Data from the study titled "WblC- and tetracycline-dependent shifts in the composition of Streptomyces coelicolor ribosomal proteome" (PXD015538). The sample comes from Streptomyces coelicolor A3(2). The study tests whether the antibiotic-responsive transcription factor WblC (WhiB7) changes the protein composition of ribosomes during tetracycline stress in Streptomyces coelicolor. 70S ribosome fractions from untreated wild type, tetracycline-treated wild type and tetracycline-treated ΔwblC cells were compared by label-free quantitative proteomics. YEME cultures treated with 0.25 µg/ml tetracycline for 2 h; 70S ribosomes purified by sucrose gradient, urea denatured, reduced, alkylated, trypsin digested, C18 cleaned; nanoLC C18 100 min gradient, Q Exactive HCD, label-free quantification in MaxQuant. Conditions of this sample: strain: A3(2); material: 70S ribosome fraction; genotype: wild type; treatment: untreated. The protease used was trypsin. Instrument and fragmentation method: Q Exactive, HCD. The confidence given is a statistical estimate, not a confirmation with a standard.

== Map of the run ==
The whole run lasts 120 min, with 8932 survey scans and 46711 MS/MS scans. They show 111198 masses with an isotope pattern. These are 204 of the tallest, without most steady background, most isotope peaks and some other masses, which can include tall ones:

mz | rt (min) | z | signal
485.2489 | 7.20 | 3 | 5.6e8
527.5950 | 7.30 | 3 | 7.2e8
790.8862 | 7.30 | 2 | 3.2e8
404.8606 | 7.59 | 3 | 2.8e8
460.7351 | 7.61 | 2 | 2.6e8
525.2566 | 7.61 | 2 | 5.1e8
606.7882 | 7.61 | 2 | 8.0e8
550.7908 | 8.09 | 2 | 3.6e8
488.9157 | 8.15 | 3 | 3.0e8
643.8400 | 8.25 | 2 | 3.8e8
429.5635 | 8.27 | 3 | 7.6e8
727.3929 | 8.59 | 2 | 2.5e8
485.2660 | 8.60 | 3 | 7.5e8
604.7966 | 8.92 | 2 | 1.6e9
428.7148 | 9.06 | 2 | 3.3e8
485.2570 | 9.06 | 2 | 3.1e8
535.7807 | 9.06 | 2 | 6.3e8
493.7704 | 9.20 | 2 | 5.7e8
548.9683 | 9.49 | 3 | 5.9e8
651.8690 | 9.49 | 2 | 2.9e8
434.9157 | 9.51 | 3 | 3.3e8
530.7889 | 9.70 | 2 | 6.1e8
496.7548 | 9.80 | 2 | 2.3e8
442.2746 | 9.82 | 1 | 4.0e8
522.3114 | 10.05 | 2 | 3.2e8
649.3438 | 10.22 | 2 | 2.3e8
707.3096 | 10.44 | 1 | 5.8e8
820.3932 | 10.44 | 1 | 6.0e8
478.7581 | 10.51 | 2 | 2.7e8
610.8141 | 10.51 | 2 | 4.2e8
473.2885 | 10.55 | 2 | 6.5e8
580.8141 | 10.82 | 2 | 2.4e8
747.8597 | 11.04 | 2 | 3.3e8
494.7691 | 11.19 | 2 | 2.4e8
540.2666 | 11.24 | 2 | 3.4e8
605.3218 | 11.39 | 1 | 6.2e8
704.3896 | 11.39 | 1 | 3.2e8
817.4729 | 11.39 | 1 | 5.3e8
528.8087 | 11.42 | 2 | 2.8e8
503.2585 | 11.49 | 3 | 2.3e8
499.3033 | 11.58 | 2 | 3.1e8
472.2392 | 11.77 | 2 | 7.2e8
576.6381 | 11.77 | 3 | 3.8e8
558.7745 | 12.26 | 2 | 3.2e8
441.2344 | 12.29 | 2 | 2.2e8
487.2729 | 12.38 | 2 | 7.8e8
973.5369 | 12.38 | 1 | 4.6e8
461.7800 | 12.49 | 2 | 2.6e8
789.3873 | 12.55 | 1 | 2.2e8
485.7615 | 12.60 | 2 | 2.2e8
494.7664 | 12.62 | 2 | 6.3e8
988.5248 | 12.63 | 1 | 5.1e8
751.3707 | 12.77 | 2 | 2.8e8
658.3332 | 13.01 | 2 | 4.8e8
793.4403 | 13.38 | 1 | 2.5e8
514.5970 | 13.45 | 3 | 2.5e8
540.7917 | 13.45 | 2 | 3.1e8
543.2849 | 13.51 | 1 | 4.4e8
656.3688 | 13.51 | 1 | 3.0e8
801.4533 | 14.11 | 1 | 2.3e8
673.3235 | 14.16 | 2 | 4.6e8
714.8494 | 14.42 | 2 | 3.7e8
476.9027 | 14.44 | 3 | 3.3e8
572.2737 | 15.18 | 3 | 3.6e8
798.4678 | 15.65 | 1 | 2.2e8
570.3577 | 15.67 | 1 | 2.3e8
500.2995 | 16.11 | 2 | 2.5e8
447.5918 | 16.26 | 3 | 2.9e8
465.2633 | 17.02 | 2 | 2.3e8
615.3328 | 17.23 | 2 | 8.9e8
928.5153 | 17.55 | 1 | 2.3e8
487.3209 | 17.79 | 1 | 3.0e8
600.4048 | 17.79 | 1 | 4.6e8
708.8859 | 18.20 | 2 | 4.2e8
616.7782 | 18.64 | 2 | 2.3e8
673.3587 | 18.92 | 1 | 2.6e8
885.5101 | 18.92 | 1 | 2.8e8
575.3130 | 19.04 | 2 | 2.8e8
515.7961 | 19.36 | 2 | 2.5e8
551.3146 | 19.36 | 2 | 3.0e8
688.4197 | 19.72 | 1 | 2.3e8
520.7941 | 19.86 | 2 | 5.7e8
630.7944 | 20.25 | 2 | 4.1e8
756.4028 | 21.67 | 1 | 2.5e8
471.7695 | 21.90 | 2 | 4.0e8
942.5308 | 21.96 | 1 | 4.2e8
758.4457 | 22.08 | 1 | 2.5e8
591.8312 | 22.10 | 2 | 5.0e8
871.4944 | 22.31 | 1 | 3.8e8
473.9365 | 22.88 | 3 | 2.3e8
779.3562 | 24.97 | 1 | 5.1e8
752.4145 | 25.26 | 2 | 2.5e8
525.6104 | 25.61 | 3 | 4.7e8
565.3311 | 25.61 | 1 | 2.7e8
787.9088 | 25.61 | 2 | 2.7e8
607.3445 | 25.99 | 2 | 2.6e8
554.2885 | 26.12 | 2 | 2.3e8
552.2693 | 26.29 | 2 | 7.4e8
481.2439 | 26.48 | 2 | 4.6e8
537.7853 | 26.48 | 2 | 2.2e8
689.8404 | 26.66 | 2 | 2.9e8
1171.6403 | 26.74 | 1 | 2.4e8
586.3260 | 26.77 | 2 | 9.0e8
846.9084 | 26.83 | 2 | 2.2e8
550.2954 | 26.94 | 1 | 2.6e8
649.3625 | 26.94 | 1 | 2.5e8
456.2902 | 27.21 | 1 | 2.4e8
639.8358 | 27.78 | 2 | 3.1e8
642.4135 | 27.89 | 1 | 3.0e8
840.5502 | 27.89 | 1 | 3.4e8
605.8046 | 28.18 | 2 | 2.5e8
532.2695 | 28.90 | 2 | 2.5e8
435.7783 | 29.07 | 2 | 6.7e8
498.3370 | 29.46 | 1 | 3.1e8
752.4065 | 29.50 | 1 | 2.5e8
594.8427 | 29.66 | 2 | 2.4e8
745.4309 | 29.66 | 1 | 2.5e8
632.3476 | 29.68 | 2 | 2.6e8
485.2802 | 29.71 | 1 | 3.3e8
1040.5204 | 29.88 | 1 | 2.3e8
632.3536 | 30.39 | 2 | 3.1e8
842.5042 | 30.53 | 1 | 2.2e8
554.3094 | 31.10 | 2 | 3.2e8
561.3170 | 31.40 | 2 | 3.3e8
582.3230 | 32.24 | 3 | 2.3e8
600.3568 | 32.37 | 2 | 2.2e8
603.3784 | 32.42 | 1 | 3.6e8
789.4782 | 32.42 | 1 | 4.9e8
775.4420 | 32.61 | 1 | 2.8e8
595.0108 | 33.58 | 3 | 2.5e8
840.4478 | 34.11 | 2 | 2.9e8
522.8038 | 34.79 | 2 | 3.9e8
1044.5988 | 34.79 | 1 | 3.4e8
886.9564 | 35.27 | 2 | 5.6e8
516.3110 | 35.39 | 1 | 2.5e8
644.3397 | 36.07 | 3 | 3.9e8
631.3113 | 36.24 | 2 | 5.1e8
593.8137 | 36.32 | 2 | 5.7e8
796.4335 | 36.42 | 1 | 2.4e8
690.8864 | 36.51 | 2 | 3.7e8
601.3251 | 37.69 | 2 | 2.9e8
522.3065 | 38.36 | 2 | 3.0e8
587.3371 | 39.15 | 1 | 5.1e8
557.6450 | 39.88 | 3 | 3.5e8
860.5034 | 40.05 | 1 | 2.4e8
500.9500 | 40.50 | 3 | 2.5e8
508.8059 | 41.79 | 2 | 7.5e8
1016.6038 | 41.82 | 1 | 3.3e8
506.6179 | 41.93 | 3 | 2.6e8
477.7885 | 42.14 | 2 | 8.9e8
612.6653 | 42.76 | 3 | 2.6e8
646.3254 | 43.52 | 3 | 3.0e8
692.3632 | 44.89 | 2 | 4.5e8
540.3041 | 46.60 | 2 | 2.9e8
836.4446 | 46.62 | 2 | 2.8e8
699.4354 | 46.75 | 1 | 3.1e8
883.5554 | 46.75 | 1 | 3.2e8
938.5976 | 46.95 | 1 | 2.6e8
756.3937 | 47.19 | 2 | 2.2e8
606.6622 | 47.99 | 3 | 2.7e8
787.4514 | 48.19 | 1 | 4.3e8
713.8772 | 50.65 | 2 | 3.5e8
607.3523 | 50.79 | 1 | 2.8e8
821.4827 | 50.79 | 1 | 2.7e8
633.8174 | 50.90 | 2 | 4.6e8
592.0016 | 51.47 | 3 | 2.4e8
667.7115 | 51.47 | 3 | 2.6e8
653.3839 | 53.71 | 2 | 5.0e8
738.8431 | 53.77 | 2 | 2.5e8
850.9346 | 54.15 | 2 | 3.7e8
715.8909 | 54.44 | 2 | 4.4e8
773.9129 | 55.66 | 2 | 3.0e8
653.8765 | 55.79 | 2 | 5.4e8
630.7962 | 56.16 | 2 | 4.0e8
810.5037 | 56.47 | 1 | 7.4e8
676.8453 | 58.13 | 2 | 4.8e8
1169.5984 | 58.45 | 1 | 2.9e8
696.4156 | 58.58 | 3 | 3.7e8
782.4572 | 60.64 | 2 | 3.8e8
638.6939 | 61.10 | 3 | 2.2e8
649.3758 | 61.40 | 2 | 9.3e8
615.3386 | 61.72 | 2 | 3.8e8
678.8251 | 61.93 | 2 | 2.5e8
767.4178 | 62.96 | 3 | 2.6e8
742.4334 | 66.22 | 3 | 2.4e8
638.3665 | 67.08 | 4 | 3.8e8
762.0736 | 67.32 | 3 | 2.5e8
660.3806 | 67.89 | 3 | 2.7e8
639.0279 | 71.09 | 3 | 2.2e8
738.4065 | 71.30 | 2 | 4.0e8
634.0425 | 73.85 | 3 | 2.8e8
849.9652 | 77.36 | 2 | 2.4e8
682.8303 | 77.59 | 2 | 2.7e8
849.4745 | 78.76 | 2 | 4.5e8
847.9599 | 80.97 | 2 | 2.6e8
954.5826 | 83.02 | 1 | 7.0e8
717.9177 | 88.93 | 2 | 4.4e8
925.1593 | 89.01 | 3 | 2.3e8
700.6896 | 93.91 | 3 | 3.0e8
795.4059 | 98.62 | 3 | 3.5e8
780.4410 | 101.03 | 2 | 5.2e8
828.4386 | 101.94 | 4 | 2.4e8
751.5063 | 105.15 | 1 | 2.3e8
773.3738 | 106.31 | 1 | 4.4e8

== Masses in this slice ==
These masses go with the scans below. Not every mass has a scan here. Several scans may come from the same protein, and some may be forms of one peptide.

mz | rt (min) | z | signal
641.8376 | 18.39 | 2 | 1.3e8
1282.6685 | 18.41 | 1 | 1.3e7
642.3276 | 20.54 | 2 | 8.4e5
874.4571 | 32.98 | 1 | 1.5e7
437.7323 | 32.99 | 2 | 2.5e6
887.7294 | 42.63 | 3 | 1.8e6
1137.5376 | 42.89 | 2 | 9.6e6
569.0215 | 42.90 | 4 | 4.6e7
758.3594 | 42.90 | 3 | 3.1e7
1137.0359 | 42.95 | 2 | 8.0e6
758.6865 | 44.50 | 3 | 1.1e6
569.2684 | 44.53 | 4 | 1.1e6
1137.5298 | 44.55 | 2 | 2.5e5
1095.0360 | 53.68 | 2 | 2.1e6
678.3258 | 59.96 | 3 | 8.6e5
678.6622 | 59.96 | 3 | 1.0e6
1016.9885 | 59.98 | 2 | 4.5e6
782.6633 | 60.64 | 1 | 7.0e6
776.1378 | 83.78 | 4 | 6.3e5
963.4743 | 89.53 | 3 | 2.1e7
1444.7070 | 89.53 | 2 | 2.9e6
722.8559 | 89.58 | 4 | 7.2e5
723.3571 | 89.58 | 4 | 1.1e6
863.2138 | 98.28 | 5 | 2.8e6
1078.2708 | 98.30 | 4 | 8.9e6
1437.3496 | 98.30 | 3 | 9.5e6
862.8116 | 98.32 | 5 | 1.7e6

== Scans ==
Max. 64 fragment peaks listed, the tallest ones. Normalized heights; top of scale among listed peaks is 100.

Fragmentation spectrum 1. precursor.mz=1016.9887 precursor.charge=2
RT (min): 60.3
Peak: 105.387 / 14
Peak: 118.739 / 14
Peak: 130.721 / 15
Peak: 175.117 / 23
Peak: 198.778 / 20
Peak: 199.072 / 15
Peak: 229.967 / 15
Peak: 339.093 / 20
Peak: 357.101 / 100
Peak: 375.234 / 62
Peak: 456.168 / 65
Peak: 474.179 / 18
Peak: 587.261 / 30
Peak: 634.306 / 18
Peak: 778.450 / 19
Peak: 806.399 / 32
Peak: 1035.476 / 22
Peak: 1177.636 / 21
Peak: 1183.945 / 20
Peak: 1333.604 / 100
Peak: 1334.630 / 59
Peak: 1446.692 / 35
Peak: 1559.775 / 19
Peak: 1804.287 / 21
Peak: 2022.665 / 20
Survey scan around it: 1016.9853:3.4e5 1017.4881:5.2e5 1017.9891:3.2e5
Suggested sequence: DDGSVLLGLQNDTASGDISR
Probability: 0.90
Alternatives: nothing close
Explained peaks: y13 (1333.604), b4-H2O (357.101), b5-H2O (456.168), y3 (375.234), y14 (1446.692), y8 (806.399), b6 (587.261), y1 (175.117), y10 (1035.476), y15 (1559.775), y6 (634.306), b5 (474.179)

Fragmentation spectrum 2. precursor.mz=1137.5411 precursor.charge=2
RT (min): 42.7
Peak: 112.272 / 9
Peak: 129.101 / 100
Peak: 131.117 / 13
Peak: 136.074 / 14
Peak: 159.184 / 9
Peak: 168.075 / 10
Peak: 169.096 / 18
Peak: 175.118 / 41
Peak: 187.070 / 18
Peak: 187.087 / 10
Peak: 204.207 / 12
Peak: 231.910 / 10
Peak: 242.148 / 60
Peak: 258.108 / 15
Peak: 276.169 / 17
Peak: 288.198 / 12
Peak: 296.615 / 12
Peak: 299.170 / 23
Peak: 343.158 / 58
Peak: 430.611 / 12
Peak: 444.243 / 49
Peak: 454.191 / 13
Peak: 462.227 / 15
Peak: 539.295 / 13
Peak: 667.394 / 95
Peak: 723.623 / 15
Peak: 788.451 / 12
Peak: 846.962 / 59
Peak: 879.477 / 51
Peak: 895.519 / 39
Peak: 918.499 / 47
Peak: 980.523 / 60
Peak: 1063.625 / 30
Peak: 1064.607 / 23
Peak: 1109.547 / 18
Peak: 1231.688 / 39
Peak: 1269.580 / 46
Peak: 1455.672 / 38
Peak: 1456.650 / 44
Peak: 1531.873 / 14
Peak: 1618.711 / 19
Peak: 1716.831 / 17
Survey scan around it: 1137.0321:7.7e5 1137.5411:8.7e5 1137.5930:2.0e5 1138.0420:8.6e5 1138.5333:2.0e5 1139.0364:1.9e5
Suggested sequence: LQGVDAAYWC[+57.0215]ETPDKNHLR picked at isotope +1
Probability: 0.99
Alternatives: nothing close
Explained peaks: y5 (667.394), b2 (242.148), y8 (980.523), internal-GVDA (343.158), y7 (879.477), y10 (1269.580), y1 (175.118), y11 (1455.672), b3 (299.170), y12 (1618.711), y9 (1109.547), internal-DAA (258.108), imm(Y) (136.074), y4 (539.295), y2 (288.198)

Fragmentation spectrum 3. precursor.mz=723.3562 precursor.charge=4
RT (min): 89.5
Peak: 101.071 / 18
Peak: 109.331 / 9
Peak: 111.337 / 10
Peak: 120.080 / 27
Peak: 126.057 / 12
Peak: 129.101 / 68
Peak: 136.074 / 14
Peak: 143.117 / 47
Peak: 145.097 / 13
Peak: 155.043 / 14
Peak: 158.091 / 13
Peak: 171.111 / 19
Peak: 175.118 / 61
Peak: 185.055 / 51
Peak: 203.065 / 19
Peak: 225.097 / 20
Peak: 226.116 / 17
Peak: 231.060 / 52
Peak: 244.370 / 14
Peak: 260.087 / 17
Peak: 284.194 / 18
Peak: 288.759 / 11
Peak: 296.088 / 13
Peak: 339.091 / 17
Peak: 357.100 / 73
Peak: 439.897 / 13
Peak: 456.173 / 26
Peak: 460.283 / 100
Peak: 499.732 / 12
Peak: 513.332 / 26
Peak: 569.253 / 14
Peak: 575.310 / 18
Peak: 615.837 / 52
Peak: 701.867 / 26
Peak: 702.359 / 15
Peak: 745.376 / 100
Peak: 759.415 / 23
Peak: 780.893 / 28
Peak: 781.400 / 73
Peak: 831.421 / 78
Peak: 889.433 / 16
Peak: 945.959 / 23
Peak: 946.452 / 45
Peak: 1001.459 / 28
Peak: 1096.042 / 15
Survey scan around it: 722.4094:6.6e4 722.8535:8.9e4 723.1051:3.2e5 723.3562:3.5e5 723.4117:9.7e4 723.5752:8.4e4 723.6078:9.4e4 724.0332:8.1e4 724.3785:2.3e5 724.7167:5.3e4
Suggested sequence: DDGSVLLGLQN[+0.9840]DTASGDISRDLADTLAR picked at isotope +1
Probability: 0.45
Alternatives: DDGSVLLGLQNDTASGDISRDLADTLAR picked at isotope +2 (prob. 0.35); DDGSVLLGLQ[+0.9840]NDTASGDISRDLADTLAR picked at isotope +1 (prob. 0.05)
Deamidation and a 13C precursor both add about 1 Da.
Explained peaks for the first candidate: y4 (460.283), y14(2+) (745.376), y16(2+) (831.421), b4-H2O (357.100), y15(2+) M+1 (781.400), y1 (175.118), y11(2+) (615.837), b2 (231.060), internal-LG-CO (143.117), y18(2+) (946.452), y15(2+) (780.893), y19-H2O(2+) (1001.459), y13(2+) (701.867), b5-H2O (456.173), a2 (203.065), internal-LG (171.111), imm(Q) (101.071), internal-LLG (284.194), y5 (575.310), a3 (260.087), b6-H2O (569.253), y1-NH3 (158.091)

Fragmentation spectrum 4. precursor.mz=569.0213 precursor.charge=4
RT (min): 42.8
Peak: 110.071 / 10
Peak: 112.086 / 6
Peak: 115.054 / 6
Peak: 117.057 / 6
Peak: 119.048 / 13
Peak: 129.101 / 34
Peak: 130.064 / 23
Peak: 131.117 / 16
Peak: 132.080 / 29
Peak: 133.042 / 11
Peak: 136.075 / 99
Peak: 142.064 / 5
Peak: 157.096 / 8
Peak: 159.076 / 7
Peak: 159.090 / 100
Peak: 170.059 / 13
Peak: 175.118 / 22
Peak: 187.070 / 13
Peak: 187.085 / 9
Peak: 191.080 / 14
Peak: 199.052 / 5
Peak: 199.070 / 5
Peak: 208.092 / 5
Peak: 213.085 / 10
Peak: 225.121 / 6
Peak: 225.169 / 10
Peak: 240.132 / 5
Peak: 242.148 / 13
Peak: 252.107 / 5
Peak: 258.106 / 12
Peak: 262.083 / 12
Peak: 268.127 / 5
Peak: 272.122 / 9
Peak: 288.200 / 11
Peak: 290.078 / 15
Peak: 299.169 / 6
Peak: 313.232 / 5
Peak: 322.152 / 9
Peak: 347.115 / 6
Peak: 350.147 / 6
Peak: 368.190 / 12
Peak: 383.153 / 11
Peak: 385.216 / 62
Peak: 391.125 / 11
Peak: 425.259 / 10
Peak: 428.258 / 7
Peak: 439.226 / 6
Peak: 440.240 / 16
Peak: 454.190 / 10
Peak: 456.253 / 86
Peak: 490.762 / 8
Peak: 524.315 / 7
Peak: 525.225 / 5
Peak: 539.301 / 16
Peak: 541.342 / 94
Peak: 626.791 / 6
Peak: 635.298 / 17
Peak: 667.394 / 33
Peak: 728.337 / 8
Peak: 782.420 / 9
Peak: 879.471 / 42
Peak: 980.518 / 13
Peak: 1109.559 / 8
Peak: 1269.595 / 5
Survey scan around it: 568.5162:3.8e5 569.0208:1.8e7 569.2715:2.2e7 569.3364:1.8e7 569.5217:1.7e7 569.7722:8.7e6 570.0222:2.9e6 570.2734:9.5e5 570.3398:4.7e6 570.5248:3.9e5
Suggested sequence: LQGVDAAYWC[+57.0215]ETPDKNHLR
Probability: 0.99
Alternatives: nothing close
Explained peaks: imm(W) (159.090), imm(Y) (136.075), y7 (879.471), internal-GV-CO (129.101), y5 (667.394), y1 (175.118), y10(2+) (635.298), y7(2+) (440.240), y4 (539.301), internal-C[+57.0215]E (290.078), internal-DA (187.070), y8 (980.518), b2 (242.148), internal-DAA (258.106), internal-C[+57.0215]E-CO (262.083), y2 (288.200), internal-C[+57.0215]ET (391.125), imm(C(cam)) (133.042), y3 (425.259), imm(H) (110.071), internal-PD (213.085), internal-GVD (272.122), y6 (782.420), internal-YW-CO (322.152), y8(2+) (490.762), internal-GV (157.096), y9 (1109.559), y11(2+) (728.337), internal-DA-CO (159.076), b3 (299.169), imm(R-NH3) (112.086), internal-WC[+57.0215] (347.115), y10-NH3(2+) (626.791), internal-YW (350.147), b2-NH3 (225.121), y10 (1269.595), internal-NH (252.107)

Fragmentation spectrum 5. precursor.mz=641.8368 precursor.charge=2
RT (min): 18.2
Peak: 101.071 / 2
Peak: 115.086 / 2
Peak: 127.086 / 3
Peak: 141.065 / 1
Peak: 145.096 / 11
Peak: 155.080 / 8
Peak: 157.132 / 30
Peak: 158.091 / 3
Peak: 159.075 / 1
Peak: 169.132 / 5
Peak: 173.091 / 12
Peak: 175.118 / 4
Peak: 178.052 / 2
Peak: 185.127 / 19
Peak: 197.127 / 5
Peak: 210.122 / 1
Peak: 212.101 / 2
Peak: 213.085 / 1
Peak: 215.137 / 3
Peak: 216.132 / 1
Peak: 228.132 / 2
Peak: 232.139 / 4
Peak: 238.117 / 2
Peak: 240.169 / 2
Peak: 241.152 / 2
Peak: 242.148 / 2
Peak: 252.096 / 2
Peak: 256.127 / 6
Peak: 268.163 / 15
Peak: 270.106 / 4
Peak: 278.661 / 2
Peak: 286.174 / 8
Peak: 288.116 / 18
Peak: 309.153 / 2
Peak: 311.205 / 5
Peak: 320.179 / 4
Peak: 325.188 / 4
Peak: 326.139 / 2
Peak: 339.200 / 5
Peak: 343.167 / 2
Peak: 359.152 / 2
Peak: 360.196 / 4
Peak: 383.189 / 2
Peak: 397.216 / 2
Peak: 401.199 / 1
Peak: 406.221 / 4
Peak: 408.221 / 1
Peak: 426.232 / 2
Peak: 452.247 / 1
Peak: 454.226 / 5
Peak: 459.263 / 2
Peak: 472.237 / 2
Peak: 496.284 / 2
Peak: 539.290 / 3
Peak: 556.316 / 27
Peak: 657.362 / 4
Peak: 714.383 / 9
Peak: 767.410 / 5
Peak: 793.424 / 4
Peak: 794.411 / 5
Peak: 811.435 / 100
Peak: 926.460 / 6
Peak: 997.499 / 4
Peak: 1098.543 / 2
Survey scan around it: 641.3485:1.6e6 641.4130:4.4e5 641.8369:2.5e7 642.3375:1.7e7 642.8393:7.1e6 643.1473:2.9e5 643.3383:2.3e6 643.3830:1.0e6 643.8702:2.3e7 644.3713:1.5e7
Suggested sequence: ALTADPGTPVQGR
Probability: 0.99
Alternatives: nothing close
Explained peaks: y8 (811.435), a2 (157.132), y5 (556.316), b2 (185.127), internal-TAD (288.116), b3-H2O (268.163), internal-TA (173.091), internal-TA-CO (145.096), y7 (714.383), b3 (286.174), internal-PG (155.080), internal-PGT (256.127), y9 (926.460), internal-PV (197.127), b5-H2O (454.226), y8-NH3 (794.411), internal-PV-CO (169.132), b4-H2O (339.200), y1 (175.118), y2 (232.139), y6 (657.362), internal-DPG (270.106), y8(2+) (406.221), y8-H2O (793.424), y10 (997.499), y3 (360.196), y6-H2O(2+) (320.179), y5-NH3 (539.290), internal-LT (215.137), y1-NH3 (158.091), internal-PG-CO (127.086), y8-H2O(2+) (397.216), y4 (459.263), internal-PGT-H2O (238.117), y11 (1098.543), imm(Q) (101.071), y3-NH3 (343.167), internal-VQ (228.132), b5 (472.237), internal-TPVQ (426.232), internal-GT (159.075), internal-LTAD (401.199), internal-GT-H2O (141.065), internal-DP (213.085), internal-PGTPV (452.247)

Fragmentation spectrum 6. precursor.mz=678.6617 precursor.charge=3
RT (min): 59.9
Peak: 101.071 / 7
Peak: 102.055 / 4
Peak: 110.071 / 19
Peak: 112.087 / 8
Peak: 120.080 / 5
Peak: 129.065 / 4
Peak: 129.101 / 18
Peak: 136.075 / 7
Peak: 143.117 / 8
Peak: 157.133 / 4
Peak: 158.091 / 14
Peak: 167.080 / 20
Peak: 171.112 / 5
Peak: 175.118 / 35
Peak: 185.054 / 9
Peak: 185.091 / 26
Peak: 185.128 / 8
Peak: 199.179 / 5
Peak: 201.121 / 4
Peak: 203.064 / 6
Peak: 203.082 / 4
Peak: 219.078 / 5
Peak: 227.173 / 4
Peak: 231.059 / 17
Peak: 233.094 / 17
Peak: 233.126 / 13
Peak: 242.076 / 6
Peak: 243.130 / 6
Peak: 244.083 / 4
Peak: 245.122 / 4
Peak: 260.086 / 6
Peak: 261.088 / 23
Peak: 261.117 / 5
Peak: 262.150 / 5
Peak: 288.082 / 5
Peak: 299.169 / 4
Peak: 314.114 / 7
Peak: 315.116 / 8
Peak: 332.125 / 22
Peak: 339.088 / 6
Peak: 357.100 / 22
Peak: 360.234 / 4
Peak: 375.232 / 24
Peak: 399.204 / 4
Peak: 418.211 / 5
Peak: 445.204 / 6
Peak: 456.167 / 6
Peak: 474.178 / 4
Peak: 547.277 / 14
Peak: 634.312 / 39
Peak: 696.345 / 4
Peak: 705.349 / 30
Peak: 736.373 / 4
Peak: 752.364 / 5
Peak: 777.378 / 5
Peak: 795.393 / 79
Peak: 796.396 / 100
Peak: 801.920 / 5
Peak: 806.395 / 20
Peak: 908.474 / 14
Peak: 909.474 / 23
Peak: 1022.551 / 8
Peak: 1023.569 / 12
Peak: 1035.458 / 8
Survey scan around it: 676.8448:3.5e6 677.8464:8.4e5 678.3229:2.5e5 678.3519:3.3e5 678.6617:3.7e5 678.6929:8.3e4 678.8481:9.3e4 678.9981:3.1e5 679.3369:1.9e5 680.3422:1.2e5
Suggested sequence: DDGSVLLGLQNDTASGDISR picked at isotope +1
Probability: 0.99
Alternatives: nothing close
Explained peaks: y6 (634.312), y1 (175.118), y7 (705.349), y3 (375.232), b4-H2O (357.100), y8 (806.395), b2 (231.059), y5 (547.277), y1-NH3 (158.091), y10 (1035.458), imm(R-NH3) (112.087), imm(Q) (101.071), b5-H2O (456.167), a3 (260.086), a2 (203.064), b3 (288.082), y2 (262.150), internal-GLQ (299.169), y2-NH3 (245.122), b5 (474.178)

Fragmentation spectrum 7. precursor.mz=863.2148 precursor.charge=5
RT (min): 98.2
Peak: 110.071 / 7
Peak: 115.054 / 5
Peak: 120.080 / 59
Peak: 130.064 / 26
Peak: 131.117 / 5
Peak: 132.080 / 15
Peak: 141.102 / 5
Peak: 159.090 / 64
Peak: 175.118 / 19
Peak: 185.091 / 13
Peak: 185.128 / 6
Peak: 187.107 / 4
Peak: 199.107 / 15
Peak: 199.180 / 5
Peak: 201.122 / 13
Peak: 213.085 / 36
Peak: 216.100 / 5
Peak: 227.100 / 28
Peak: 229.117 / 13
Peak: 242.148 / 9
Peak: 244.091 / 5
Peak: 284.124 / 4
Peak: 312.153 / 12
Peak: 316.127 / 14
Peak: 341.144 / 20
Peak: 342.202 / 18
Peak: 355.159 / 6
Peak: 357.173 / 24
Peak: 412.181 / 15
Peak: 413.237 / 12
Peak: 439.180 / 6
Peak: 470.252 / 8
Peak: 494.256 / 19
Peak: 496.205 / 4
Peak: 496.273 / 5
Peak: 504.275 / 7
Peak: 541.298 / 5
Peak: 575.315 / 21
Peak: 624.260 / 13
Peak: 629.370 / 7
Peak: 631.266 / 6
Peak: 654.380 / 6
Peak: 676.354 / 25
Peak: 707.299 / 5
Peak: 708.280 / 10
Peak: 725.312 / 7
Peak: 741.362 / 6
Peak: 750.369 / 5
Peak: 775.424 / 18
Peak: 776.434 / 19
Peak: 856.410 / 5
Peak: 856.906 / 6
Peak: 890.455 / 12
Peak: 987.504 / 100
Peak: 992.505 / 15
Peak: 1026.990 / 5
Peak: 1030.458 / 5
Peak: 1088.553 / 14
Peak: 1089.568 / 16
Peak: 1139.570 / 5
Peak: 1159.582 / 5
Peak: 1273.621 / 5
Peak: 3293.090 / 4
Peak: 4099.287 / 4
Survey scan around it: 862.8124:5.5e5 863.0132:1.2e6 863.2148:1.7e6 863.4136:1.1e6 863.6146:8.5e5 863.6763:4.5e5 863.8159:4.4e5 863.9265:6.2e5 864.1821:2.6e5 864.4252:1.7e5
Suggested sequence: LQDLLAPEGAFEPEVHSGFEFWVPDPENATPDVTASLER picked at isotope +2
Probability: 0.90
Alternatives: nothing close
Explained peaks: y9 (987.504), imm(W) (159.090), imm(F) (120.080), internal-PD (213.085), internal-PE (227.100), y6 (676.354), b3 (357.173), y5 (575.315), internal-PEN (341.144), y1 (175.118), y7 M+1 (776.434), y9(2+) (494.256), y7 (775.424), internal-DLL (342.202), internal-PENA (412.181), internal-TP (199.107), y10 (1088.553), internal-PD-CO (185.091), internal-VT (201.122), internal-PDPENA (624.260), internal-DL (229.117), y8 (890.455), internal-DLLA (413.237), internal-VPD (312.153), b2 (242.148), b4 (470.252), y4 (504.275), imm(H) (110.071), y14-H2O(2+) (741.362), internal-PDPE (439.180), y16(2+) M+1 (856.906), b6 (654.380), internal-PEGAFE (631.266), internal-LA (185.128), internal-APEG (355.159), internal-QD (244.091), y11 (1159.582), y14(2+) (750.369), y16(2+) (856.410), y12 (1273.621), internal-PEG (284.124)

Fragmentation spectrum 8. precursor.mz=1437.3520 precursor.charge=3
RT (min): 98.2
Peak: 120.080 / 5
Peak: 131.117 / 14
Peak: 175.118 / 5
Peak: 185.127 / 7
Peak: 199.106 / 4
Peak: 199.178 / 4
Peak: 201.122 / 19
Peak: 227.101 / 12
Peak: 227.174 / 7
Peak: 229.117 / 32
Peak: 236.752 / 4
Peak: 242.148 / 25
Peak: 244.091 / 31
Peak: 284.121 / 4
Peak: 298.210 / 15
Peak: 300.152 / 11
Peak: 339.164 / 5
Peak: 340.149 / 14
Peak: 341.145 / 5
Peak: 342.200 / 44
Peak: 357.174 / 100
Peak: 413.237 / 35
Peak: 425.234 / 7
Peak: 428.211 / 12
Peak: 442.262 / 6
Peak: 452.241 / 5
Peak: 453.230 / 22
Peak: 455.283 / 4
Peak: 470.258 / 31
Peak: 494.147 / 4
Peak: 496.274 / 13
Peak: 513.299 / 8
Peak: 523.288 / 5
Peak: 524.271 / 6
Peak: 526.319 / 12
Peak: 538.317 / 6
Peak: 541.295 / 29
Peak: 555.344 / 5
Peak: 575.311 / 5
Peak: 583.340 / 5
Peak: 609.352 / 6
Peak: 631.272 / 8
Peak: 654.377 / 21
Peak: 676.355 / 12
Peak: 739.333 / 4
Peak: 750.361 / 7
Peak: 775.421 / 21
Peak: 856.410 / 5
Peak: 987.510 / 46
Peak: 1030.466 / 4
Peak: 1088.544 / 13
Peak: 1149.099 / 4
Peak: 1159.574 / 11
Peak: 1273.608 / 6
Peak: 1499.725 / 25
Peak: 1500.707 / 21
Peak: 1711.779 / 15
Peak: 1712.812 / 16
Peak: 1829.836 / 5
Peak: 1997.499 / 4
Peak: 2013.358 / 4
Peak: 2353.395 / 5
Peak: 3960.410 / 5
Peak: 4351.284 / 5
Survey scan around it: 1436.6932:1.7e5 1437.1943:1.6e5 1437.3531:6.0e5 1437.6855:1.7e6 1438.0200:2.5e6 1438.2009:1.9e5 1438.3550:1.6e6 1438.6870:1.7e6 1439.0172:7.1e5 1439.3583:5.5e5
Suggested sequence: LQDLLAPEGAFEPEVHSGFEFWVPDPENATPDVTASLER
Probability: 0.90
Alternatives: nothing close
Explained peaks: b3 (357.174), y9 (987.510), internal-DLL (342.200), internal-DLLA (413.237), internal-DL (229.117), b4 (470.258), internal-QD (244.091), b2 (242.148), y14 (1499.725), b4-NH3 (453.230), y7 (775.421), b6 (654.377), internal-VT (201.122), y16 (1711.779), internal-LLA (298.210), b3-NH3 (340.149), y10 (1088.544), internal-PE (227.101), y6 (676.355), y11 (1159.574), y14(2+) (750.361), internal-LA (185.127), internal-LL (227.174), a4 (442.262), y12 (1273.608), y16(2+) (856.410), b4-H2O (452.241), y5 (575.311), y1 (175.118), a5 (555.344), b3-H2O (339.164), b5 (583.340), internal-PEN (341.145), imm(F) (120.080), internal-LL-CO (199.178), internal-PEG (284.121), internal-TP (199.106)

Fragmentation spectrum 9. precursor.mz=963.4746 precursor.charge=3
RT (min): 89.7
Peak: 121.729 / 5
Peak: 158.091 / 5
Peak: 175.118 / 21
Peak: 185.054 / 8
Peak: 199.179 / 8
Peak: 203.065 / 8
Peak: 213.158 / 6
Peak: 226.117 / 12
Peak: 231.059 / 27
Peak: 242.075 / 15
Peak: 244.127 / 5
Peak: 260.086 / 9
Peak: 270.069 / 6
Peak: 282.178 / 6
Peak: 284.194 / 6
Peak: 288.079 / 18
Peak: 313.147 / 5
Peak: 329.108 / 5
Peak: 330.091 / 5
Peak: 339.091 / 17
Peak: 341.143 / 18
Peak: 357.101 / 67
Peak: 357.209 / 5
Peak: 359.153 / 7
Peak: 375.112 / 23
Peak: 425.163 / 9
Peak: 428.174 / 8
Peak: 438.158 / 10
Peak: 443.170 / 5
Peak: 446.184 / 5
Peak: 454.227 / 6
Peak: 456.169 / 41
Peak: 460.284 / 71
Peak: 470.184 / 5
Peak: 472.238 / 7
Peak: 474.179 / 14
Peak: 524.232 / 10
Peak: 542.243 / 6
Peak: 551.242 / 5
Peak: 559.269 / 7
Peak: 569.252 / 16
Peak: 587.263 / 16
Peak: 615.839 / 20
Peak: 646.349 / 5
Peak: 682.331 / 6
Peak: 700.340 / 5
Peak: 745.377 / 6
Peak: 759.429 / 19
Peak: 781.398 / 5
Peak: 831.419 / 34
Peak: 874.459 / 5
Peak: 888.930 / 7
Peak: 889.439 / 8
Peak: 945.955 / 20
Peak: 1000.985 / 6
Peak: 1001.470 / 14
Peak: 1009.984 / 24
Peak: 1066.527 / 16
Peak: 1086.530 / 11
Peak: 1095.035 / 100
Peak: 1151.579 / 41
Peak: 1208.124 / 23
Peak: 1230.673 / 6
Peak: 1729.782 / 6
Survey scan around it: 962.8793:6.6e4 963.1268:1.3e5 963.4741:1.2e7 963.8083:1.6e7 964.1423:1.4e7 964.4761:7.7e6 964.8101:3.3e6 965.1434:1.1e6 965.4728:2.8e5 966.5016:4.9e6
Relative to scan 1, the neutral mass is about 855.44 Da heavier. Recurring here: that scan's b5, b6 and y1. Moved by the same mass: scan 1's y3 to 1230.673 (y11 here).
Suggested sequence: DDGSVLLGLQNDTASGDISRDLADTLAR
Probability: 0.99
Alternatives: nothing close
Explained peaks: y21(2+) (1095.035), y4 (460.284), b4-H2O (357.101), y22(2+) (1151.579), b5-H2O (456.169), y16(2+) (831.419), b2 (231.059), y19(2+) (1009.984), y23(2+) (1208.124), b4 (375.112), y1 (175.118), y11(2+) (615.839), y18(2+) (945.955), y7 (759.429), b3 (288.079), b6-H2O (569.252), y20(2+) (1066.527), b6 (587.263), b5 (474.179), y19-NH3(2+) (1001.470), internal-GSV-H2O (226.117), y21-NH3(2+) (1086.530), a3 (260.086), y17(2+) M+1 (889.439), a2 (203.065), internal-DGSV (359.153), y17(2+) (888.930), a6 (559.269), internal-LLG (284.194), y19-H2O(2+) (1000.985), y11 (1230.673), b3-H2O (270.069), b7-H2O (682.331), internal-VL (213.158), y14(2+) (745.377), y8 (874.459), a5 (446.184), internal-GSVL (357.209), y6 (646.349), y1-NH3 (158.091), internal-GSV (244.127), b7 (700.340)

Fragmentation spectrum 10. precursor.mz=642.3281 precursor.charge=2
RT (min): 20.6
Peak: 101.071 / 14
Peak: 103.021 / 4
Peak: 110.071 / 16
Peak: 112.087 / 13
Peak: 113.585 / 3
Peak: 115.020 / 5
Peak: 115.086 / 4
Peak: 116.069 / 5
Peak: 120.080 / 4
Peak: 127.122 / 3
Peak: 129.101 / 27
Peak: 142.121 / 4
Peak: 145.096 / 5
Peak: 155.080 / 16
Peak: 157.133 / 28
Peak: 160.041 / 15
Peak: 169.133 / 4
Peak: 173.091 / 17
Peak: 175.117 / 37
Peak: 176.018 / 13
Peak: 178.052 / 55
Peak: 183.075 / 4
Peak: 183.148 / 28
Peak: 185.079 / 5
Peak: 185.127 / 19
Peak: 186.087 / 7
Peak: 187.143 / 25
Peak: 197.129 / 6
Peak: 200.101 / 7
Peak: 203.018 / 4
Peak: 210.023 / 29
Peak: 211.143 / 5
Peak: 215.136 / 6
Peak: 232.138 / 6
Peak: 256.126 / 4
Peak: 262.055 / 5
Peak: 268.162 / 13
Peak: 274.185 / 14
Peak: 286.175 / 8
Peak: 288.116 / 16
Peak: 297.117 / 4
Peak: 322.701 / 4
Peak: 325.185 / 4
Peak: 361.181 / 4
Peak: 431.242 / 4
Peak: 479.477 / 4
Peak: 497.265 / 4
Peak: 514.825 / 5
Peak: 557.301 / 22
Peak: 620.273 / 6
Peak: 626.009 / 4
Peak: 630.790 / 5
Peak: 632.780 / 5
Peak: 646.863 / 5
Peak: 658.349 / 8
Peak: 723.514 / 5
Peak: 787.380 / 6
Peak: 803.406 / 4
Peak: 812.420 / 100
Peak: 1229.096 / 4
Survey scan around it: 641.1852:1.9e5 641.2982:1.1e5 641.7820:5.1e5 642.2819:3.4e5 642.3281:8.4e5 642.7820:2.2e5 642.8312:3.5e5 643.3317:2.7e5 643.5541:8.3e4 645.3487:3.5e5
Against scan 5, the neutral mass is about 0.98 Da heavier. Shared peaks include that scan's b2, b3, y1 and y2. Moved by the same mass: that scan's y3 to 361.181, y5 to 557.301, y6 to 658.349, y8 to 812.420.
Suggested sequence: ALTADPGTPVQ[+0.9840]GR
Probability: 0.99
Alternatives: nothing close
Explained peaks: y8 (812.420), y1 (175.117), a2 (157.133), y5 (557.301), b2 (185.127), internal-TAD (288.116), imm(R-NH3) (112.087), b3-H2O (268.162), y6 (658.349), b3 (286.175), y2 (232.138), internal-PGT (256.126), y3 (361.181)

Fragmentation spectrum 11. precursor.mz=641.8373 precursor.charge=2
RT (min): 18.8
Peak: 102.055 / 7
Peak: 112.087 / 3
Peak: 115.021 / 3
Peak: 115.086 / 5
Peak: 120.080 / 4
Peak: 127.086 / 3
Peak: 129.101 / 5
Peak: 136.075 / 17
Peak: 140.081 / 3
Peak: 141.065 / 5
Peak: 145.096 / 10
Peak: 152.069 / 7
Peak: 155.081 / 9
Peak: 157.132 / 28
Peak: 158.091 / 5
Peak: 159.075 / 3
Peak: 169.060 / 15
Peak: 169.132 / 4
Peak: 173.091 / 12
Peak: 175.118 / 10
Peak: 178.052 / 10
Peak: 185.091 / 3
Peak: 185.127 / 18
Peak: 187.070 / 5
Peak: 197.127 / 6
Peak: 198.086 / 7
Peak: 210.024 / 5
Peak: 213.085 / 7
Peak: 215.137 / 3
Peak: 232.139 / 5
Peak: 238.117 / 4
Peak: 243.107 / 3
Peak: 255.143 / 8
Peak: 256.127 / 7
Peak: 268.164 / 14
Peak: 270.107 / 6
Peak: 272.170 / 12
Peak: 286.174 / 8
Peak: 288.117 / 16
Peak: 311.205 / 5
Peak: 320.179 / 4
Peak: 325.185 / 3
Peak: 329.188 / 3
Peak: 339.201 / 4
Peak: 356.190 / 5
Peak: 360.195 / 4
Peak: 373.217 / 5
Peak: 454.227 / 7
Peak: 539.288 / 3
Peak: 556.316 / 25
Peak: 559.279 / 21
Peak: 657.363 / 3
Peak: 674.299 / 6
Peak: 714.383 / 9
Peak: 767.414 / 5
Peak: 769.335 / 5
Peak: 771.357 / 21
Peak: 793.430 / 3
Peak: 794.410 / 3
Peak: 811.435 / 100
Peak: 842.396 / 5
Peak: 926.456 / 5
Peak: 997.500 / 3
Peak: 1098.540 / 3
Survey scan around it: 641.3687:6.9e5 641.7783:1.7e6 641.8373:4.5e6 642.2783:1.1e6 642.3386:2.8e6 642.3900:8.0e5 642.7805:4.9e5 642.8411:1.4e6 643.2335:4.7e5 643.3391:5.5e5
Same precursor as scan 5. Shared peaks include that scan's y3, y5, y6, y7, y8, y9, y10 and y11.
Suggested sequence: ALTADPGTPVQGR
Probability: 0.99
Alternatives: nothing close
Explained peaks: y8 (811.435), a2 (157.132), y5 (556.316), b2 (185.127), internal-TAD (288.117), b3-H2O (268.164), internal-TA (173.091), y1 (175.118), internal-TA-CO (145.096), y7 (714.383), internal-PG (155.081), b3 (286.174), internal-PGT (256.127), internal-DP (213.085), b5-H2O (454.227), internal-PV (197.127), internal-DPG (270.107), y9 (926.456), internal-GT-H2O (141.065), y1-NH3 (158.091), y2 (232.139), internal-AD (187.070), y6-H2O(2+) (320.179), b4-H2O (339.201), internal-PV-CO (169.132), internal-PGT-H2O (238.117), y3 (360.195), internal-PVQ (325.185), y6 (657.363), internal-GT (159.075), y8-NH3 (794.410), imm(R-NH3) (112.087), y8-H2O (793.430), y5-NH3 (539.288), y11 (1098.540), y10 (997.500), internal-DP-CO (185.091), internal-LT (215.137), y6(2+) (329.188), internal-PG-CO (127.086)

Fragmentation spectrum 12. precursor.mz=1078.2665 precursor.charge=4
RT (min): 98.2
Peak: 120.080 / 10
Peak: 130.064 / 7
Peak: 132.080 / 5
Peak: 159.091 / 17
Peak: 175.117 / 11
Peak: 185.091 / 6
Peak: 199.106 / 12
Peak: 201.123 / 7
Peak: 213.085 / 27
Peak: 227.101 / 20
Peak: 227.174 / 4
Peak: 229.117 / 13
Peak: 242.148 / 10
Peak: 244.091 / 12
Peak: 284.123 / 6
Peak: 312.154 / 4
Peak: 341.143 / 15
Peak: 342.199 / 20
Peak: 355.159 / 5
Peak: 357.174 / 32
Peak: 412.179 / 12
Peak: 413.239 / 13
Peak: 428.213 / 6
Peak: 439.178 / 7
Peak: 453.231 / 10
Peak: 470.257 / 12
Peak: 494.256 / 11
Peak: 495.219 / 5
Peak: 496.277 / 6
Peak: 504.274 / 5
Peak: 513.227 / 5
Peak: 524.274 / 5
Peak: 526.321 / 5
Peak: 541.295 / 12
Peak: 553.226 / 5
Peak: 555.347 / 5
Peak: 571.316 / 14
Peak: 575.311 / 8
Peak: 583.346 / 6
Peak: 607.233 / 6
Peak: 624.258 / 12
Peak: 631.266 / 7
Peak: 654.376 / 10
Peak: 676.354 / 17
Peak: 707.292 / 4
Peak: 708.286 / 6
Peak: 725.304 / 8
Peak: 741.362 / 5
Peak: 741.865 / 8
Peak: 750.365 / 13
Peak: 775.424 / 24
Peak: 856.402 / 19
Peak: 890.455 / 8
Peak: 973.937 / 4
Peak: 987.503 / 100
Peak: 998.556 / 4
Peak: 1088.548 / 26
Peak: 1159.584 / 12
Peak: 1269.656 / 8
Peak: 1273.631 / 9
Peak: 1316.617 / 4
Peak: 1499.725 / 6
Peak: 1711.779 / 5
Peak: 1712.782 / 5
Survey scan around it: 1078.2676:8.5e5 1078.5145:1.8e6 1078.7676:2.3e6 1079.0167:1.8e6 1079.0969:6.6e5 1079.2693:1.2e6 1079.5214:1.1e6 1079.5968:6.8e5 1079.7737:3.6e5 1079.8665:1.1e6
The same neutral mass as scan 8, at another charge and at about the same time. The peaks in common include scan 8's y7, y9, y10, y11, y12, y14, y14(2+) and y16(2+).
Suggested sequence: LQDLLAPEGAFEPEVHSGFEFWVPDPENATPDVTASLER
Probability: 0.90
Alternatives: nothing close
Explained peaks: y9 (987.503), b3 (357.174), internal-PD (213.085), y10 (1088.548), y7 (775.424), internal-DLL (342.199), internal-PE (227.101), y16(2+) (856.402), y6 (676.354), imm(W) (159.091), internal-PEN (341.143), internal-DLLA (413.239), y14(2+) (750.365), internal-DL (229.117), internal-PDPENA (624.258), y11 (1159.584), internal-QD (244.091), internal-TP (199.106), internal-PENA (412.179), b4 (470.257), y9(2+) (494.256), y1 (175.117), imm(F) (120.080), b6 (654.376), b2 (242.148), b4-NH3 (453.231), y12 (1273.631), y8 (890.455), y5 (575.311), y14-H2O(2+) M+1 (741.865), internal-PDPE (439.178), internal-PEGAFE (631.266), internal-VT (201.123), internal-PD-CO (185.091), b5 (583.346), y14 (1499.725), internal-PEG (284.123), internal-APEG (355.159), y4 (504.274), internal-PENAT (513.227), y14-H2O(2+) (741.362), a5 (555.347), internal-LL (227.174), internal-VPD (312.154)

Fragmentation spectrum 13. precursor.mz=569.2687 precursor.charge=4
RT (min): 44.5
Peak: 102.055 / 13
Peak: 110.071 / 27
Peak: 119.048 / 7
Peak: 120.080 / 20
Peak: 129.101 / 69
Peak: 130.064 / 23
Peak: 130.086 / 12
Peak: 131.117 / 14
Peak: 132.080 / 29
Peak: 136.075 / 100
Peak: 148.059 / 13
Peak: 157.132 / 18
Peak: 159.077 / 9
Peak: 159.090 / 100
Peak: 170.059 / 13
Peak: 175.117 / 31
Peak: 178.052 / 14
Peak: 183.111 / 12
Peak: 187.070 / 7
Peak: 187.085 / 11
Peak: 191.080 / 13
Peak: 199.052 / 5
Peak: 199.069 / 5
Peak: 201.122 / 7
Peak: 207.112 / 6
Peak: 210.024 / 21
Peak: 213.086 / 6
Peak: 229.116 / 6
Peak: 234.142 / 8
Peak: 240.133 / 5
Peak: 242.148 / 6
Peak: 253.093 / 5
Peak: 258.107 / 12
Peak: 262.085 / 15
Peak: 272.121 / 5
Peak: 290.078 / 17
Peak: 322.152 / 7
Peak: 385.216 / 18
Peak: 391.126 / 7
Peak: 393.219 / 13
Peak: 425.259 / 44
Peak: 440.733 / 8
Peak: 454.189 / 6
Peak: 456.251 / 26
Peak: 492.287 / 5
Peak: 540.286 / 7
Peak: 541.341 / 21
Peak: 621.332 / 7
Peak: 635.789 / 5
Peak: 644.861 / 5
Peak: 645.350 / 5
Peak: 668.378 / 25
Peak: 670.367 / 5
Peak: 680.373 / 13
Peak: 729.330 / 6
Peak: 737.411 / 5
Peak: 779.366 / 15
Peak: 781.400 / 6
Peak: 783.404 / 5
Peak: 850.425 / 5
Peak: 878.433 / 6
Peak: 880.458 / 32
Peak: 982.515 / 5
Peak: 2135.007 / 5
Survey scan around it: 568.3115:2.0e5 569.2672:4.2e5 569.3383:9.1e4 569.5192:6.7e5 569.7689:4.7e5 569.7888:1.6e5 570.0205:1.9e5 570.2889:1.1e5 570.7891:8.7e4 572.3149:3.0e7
Against scan 4, the neutral mass is about 0.99 Da heavier. Shared peaks include that scan's b2, y1 and y3. Shifted by that mass, divided by the ion's charge: scan 4's y4 to 540.286, y5 to 668.378, y6 to 783.404, y7 to 880.458, y7(2+) to 440.733.
Suggested sequence: LQGVDAAYWC[+57.0215]ETPDKN[+0.9840]HLR
Probability: 0.90
Alternatives: nothing close
Explained peaks: imm(Y) (136.075), imm(W) (159.090), y3 (425.259), y7 (880.458), y1 (175.117), imm(H) (110.071), y5 (668.378), imm(E) (102.055), internal-DAA (258.107), y7(2+) (440.733), y4 (540.286), internal-C[+57.0215]ET (391.126), b2 (242.148), y10(2+) (635.789), internal-GVD (272.121), y6 (783.404)

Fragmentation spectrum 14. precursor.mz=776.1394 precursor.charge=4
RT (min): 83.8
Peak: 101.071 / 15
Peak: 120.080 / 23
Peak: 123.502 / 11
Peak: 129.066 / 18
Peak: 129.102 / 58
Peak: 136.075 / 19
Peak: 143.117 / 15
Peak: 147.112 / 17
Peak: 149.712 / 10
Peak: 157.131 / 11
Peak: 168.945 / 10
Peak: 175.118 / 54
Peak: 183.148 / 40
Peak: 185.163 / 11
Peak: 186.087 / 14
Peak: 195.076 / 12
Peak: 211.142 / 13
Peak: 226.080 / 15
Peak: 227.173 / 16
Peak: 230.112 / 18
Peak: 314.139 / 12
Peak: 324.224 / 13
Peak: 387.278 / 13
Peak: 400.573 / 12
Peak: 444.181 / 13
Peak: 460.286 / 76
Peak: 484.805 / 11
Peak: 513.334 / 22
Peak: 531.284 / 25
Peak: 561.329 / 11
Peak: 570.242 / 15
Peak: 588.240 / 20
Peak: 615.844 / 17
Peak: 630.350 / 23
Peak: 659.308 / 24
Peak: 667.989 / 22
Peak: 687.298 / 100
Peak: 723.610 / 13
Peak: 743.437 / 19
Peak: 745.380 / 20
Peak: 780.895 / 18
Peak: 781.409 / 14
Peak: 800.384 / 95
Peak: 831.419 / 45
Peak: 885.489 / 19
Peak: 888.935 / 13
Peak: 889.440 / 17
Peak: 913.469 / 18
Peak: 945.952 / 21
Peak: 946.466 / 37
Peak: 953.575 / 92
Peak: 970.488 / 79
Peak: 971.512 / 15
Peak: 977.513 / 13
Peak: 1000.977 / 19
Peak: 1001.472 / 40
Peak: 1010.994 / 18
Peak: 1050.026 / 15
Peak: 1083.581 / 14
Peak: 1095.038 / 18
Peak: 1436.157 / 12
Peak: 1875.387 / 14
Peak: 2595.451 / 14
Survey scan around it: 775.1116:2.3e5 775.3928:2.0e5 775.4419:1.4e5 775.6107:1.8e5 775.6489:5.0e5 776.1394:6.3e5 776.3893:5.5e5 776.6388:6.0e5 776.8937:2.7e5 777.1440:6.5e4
Suggested sequence: [+57.0215]-RDDGSVLLGLQNDTASGDISRDLADTLAR
Probability: 0.45
Alternatives: RD[+57.0215]DGSVLLGLQNDTASGDISRDLADTLAR (prob. 0.10); RDD[+57.0215]GSVLLGLQNDTASGDISRDLADTLAR (prob. 0.10)
Too few site-determining ions to place the modification firmly.
Explained peaks for the first candidate: b6 (687.298), b7 (800.384), b9 (970.488), y4 (460.286), y1 (175.118), y16(2+) (831.419), y19-NH3(2+) (1001.472), a6 (659.308), y18(2+) (945.952), y14(2+) (745.380), b5 (588.240), y19-H2O(2+) (1000.977), y15(2+) (780.895), b8 (913.469), y21(2+) (1095.038), y17(2+) M+1 (889.440), y11(2+) (615.844), internal-LL (227.173), imm(Q) (101.071), b10 (1083.581), b3 (444.181), y17(2+) (888.935)

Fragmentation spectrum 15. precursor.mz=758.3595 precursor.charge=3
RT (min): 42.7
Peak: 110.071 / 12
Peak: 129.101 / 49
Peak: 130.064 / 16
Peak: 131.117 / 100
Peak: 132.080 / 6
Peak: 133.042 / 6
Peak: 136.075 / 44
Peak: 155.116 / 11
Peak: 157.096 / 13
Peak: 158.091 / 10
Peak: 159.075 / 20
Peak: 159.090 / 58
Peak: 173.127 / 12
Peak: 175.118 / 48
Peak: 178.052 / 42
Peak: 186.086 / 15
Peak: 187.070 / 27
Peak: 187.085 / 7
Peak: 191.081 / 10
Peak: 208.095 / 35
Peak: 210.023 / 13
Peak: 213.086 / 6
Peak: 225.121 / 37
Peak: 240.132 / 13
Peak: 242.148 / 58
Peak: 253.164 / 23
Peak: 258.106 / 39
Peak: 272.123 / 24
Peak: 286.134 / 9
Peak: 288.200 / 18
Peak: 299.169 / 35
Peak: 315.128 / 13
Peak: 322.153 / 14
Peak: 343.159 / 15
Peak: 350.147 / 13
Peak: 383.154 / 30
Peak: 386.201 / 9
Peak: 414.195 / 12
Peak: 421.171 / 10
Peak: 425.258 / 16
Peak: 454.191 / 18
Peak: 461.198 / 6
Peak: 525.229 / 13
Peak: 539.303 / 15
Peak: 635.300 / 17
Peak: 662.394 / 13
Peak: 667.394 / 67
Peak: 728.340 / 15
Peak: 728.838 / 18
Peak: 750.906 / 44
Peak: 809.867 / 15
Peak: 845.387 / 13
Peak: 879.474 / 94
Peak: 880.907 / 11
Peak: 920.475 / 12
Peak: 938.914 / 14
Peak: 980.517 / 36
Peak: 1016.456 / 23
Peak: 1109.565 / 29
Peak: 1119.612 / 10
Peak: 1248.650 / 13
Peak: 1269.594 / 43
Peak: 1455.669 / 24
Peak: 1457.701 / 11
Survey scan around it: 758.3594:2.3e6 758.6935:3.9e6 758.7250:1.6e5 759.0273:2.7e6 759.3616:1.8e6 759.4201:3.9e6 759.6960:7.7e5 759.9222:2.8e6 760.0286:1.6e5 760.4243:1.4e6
The same neutral mass as scan 4, at another charge and at about the same time. Shared peaks include that scan's y4, y5, y7, y8, y9, y10, y10(2+) and y11(2+).
Suggested sequence: LQGVDAAYWC[+57.0215]ETPDKNHLR
Probability: 0.99
Alternatives: nothing close
Explained peaks: y7 (879.474), y5 (667.394), imm(W) (159.090), b2 (242.148), internal-GV-CO (129.101), y1 (175.118), imm(Y) (136.075), y10 (1269.594), internal-DAA (258.106), b2-NH3 (225.121), y8 (980.517), b3 (299.169), y9 (1109.565), internal-DA (187.070), internal-GVD (272.123), y11 (1455.669), y17(2+) (1016.456), internal-DA-CO (159.075), y11(2+) M+1 (728.838), y2 (288.200), y10(2+) (635.300), y3 (425.258), y4 (539.303), internal-QG (186.086), y11(2+) (728.340), y12(2+) (809.867), internal-GVDA (343.159), internal-YW-CO (322.153), y13(2+) (845.387), internal-GV (157.096), internal-YW (350.147), imm(H) (110.071), y14(2+) (880.907), y1-NH3 (158.091), internal-DAAY (421.171), imm(C(cam)) (133.042), internal-PD (213.086)

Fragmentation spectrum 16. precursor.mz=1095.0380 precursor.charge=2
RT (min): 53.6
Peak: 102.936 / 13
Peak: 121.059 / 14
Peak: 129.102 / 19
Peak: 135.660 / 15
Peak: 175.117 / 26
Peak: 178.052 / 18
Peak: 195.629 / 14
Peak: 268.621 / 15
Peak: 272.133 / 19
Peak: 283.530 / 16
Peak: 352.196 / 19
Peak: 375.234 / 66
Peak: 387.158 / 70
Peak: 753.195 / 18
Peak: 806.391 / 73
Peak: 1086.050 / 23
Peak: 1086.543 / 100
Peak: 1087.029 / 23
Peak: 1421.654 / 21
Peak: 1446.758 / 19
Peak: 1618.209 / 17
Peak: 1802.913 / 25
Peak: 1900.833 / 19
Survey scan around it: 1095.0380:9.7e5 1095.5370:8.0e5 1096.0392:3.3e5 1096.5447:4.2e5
Relative to scan 1, the neutral mass is about 156.10 Da heavier. The peaks in common include that scan's y1, y3 and y8.
Suggested sequence: RDDGSVLLGLQNDTASGDISR
Probability: 0.90
Alternatives: nothing close
Explained peaks: y8 (806.391), b3 (387.158), y3 (375.234), y1 (175.117), y18 (1802.913), b2 (272.133)

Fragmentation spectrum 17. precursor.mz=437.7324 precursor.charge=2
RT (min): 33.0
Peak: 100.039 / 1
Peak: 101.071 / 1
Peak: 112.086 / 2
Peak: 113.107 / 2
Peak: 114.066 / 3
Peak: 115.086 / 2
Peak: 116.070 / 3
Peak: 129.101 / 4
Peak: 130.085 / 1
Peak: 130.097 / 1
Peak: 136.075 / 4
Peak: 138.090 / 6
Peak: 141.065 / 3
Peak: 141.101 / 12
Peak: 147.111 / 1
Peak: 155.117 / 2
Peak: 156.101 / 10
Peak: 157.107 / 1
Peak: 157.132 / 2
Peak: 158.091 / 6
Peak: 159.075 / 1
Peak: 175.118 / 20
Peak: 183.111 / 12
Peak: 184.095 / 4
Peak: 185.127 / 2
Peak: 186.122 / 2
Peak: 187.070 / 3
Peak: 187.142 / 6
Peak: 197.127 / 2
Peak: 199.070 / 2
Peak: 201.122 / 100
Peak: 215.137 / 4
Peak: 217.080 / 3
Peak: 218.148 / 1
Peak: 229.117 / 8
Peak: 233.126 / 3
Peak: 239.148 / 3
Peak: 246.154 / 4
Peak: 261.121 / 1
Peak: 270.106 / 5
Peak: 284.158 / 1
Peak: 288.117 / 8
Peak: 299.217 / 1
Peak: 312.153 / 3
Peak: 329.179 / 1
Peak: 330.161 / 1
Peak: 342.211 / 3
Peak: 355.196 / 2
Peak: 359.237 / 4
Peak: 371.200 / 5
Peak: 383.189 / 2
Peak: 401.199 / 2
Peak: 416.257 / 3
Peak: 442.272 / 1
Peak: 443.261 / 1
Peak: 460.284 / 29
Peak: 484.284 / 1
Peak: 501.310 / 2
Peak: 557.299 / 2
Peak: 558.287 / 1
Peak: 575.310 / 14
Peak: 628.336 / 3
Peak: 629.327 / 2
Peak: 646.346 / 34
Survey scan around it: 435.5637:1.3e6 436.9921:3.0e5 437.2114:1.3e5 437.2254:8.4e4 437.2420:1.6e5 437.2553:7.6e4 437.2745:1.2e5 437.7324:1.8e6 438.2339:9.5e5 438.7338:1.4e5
Compared with scan 9, this peptide measures about 2013.95 Da lighter. Recurring here: that scan's y1, y4 and y6.
Suggested sequence: DLADTLAR
Probability: 0.99
Alternatives: nothing close
Explained peaks: a2 (201.122), y6 (646.346), y4 (460.284), y1 (175.118), y5 (575.310), b2 (229.117), internal-ADT (288.117), y1-NH3 (158.091), internal-TL-CO (187.142), internal-ADT-H2O (270.106), y2 (246.154), y3 (359.237), internal-TL (215.137), internal-AD (187.070), internal-DTL-H2O (312.153), y6-H2O (628.336), internal-DT (217.080), y3-NH3 (342.211), internal-LA-CO (157.132), imm(R-NH3) (112.086), y5-H2O (557.299), internal-DT-H2O (199.070), internal-LADT (401.199), internal-LA (185.127), internal-TL-H2O (197.127), y6-NH3 (629.327), y1-H2O (157.107), internal-AD-CO (159.075), internal-DTL (330.161), y4-H2O (442.272), y5-NH3 (558.287), y4-NH3 (443.261)

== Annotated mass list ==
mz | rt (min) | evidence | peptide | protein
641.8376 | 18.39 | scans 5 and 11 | ALTADPGTPVQGR | DUF5926 domain-containing protein (Q93J33)
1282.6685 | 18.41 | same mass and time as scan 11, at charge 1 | ALTADPGTPVQGR | DUF5926 domain-containing protein (Q93J33)
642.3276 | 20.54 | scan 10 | ALTADPGTPVQ[+0.9840]GR | DUF5926 domain-containing protein (Q93J33)
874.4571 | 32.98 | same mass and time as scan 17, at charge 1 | DLADTLAR | DUF5926 domain-containing protein (Q93J33)
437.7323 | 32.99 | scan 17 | DLADTLAR | DUF5926 domain-containing protein (Q93J33)
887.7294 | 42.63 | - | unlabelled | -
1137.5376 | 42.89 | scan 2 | LQGVDAAYWC[+57.0215]ETPDKNHLR picked at isotope +1 | DUF5926 domain-containing protein (Q93J33)
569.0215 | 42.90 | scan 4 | LQGVDAAYWC[+57.0215]ETPDKNHLR | DUF5926 domain-containing protein (Q93J33)
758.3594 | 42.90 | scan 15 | LQGVDAAYWC[+57.0215]ETPDKNHLR | DUF5926 domain-containing protein (Q93J33)
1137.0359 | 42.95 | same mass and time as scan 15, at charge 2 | LQGVDAAYWC[+57.0215]ETPDKNHLR | DUF5926 domain-containing protein (Q93J33)
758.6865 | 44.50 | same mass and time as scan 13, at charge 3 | LQGVDAAYWC[+57.0215]ETPDKN[+0.9840]HLR | DUF5926 domain-containing protein (Q93J33)
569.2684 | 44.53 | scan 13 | LQGVDAAYWC[+57.0215]ETPDKN[+0.9840]HLR | DUF5926 domain-containing protein (Q93J33)
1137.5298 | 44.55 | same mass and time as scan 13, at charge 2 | LQGVDAAYWC[+57.0215]ETPDKN[+0.9840]HLR | DUF5926 domain-containing protein (Q93J33)
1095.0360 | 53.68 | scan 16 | RDDGSVLLGLQNDTASGDISR | DUF5926 domain-containing protein (Q93J33)
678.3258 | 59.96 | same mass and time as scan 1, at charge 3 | DDGSVLLGLQNDTASGDISR | DUF5926 domain-containing protein (Q93J33)
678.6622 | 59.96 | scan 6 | DDGSVLLGLQNDTASGDISR picked at isotope +1 | DUF5926 domain-containing protein (Q93J33)
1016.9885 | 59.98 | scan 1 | DDGSVLLGLQNDTASGDISR | DUF5926 domain-containing protein (Q93J33)
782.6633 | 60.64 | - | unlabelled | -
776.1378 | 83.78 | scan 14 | [+57.0215]-RDDGSVLLGLQNDTASGDISRDLADTLAR (only a guess) | DUF5926 domain-containing protein (Q93J33), if the peptide is right
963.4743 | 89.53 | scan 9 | DDGSVLLGLQNDTASGDISRDLADTLAR | DUF5926 domain-containing protein (Q93J33)
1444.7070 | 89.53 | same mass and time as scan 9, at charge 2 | DDGSVLLGLQNDTASGDISRDLADTLAR | DUF5926 domain-containing protein (Q93J33)
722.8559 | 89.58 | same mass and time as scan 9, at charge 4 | DDGSVLLGLQNDTASGDISRDLADTLAR | DUF5926 domain-containing protein (Q93J33)
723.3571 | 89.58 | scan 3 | DDGSVLLGLQN[+0.9840]DTASGDISRDLADTLAR picked at isotope +1 (uncertain) | DUF5926 domain-containing protein (Q93J33)
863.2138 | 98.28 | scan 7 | LQDLLAPEGAFEPEVHSGFEFWVPDPENATPDVTASLER picked at isotope +2 | DUF5926 domain-containing protein (Q93J33)
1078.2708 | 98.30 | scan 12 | LQDLLAPEGAFEPEVHSGFEFWVPDPENATPDVTASLER | DUF5926 domain-containing protein (Q93J33)
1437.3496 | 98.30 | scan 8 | LQDLLAPEGAFEPEVHSGFEFWVPDPENATPDVTASLER | DUF5926 domain-containing protein (Q93J33)
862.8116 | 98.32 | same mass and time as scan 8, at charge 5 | LQDLLAPEGAFEPEVHSGFEFWVPDPENATPDVTASLER | DUF5926 domain-containing protein (Q93J33)

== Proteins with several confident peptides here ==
- Scans 1, 2, 3, 4, 5, 6, 7, 8, 9, 10, 11, 12, 13, 15, 16 and 17: 7 peptides of DUF5926 domain-containing protein (SCO3974, Q93J33). These scans cover residues 108-149, 158-196 and 207-225 of its 321 residues. Scan 14 may belong here too.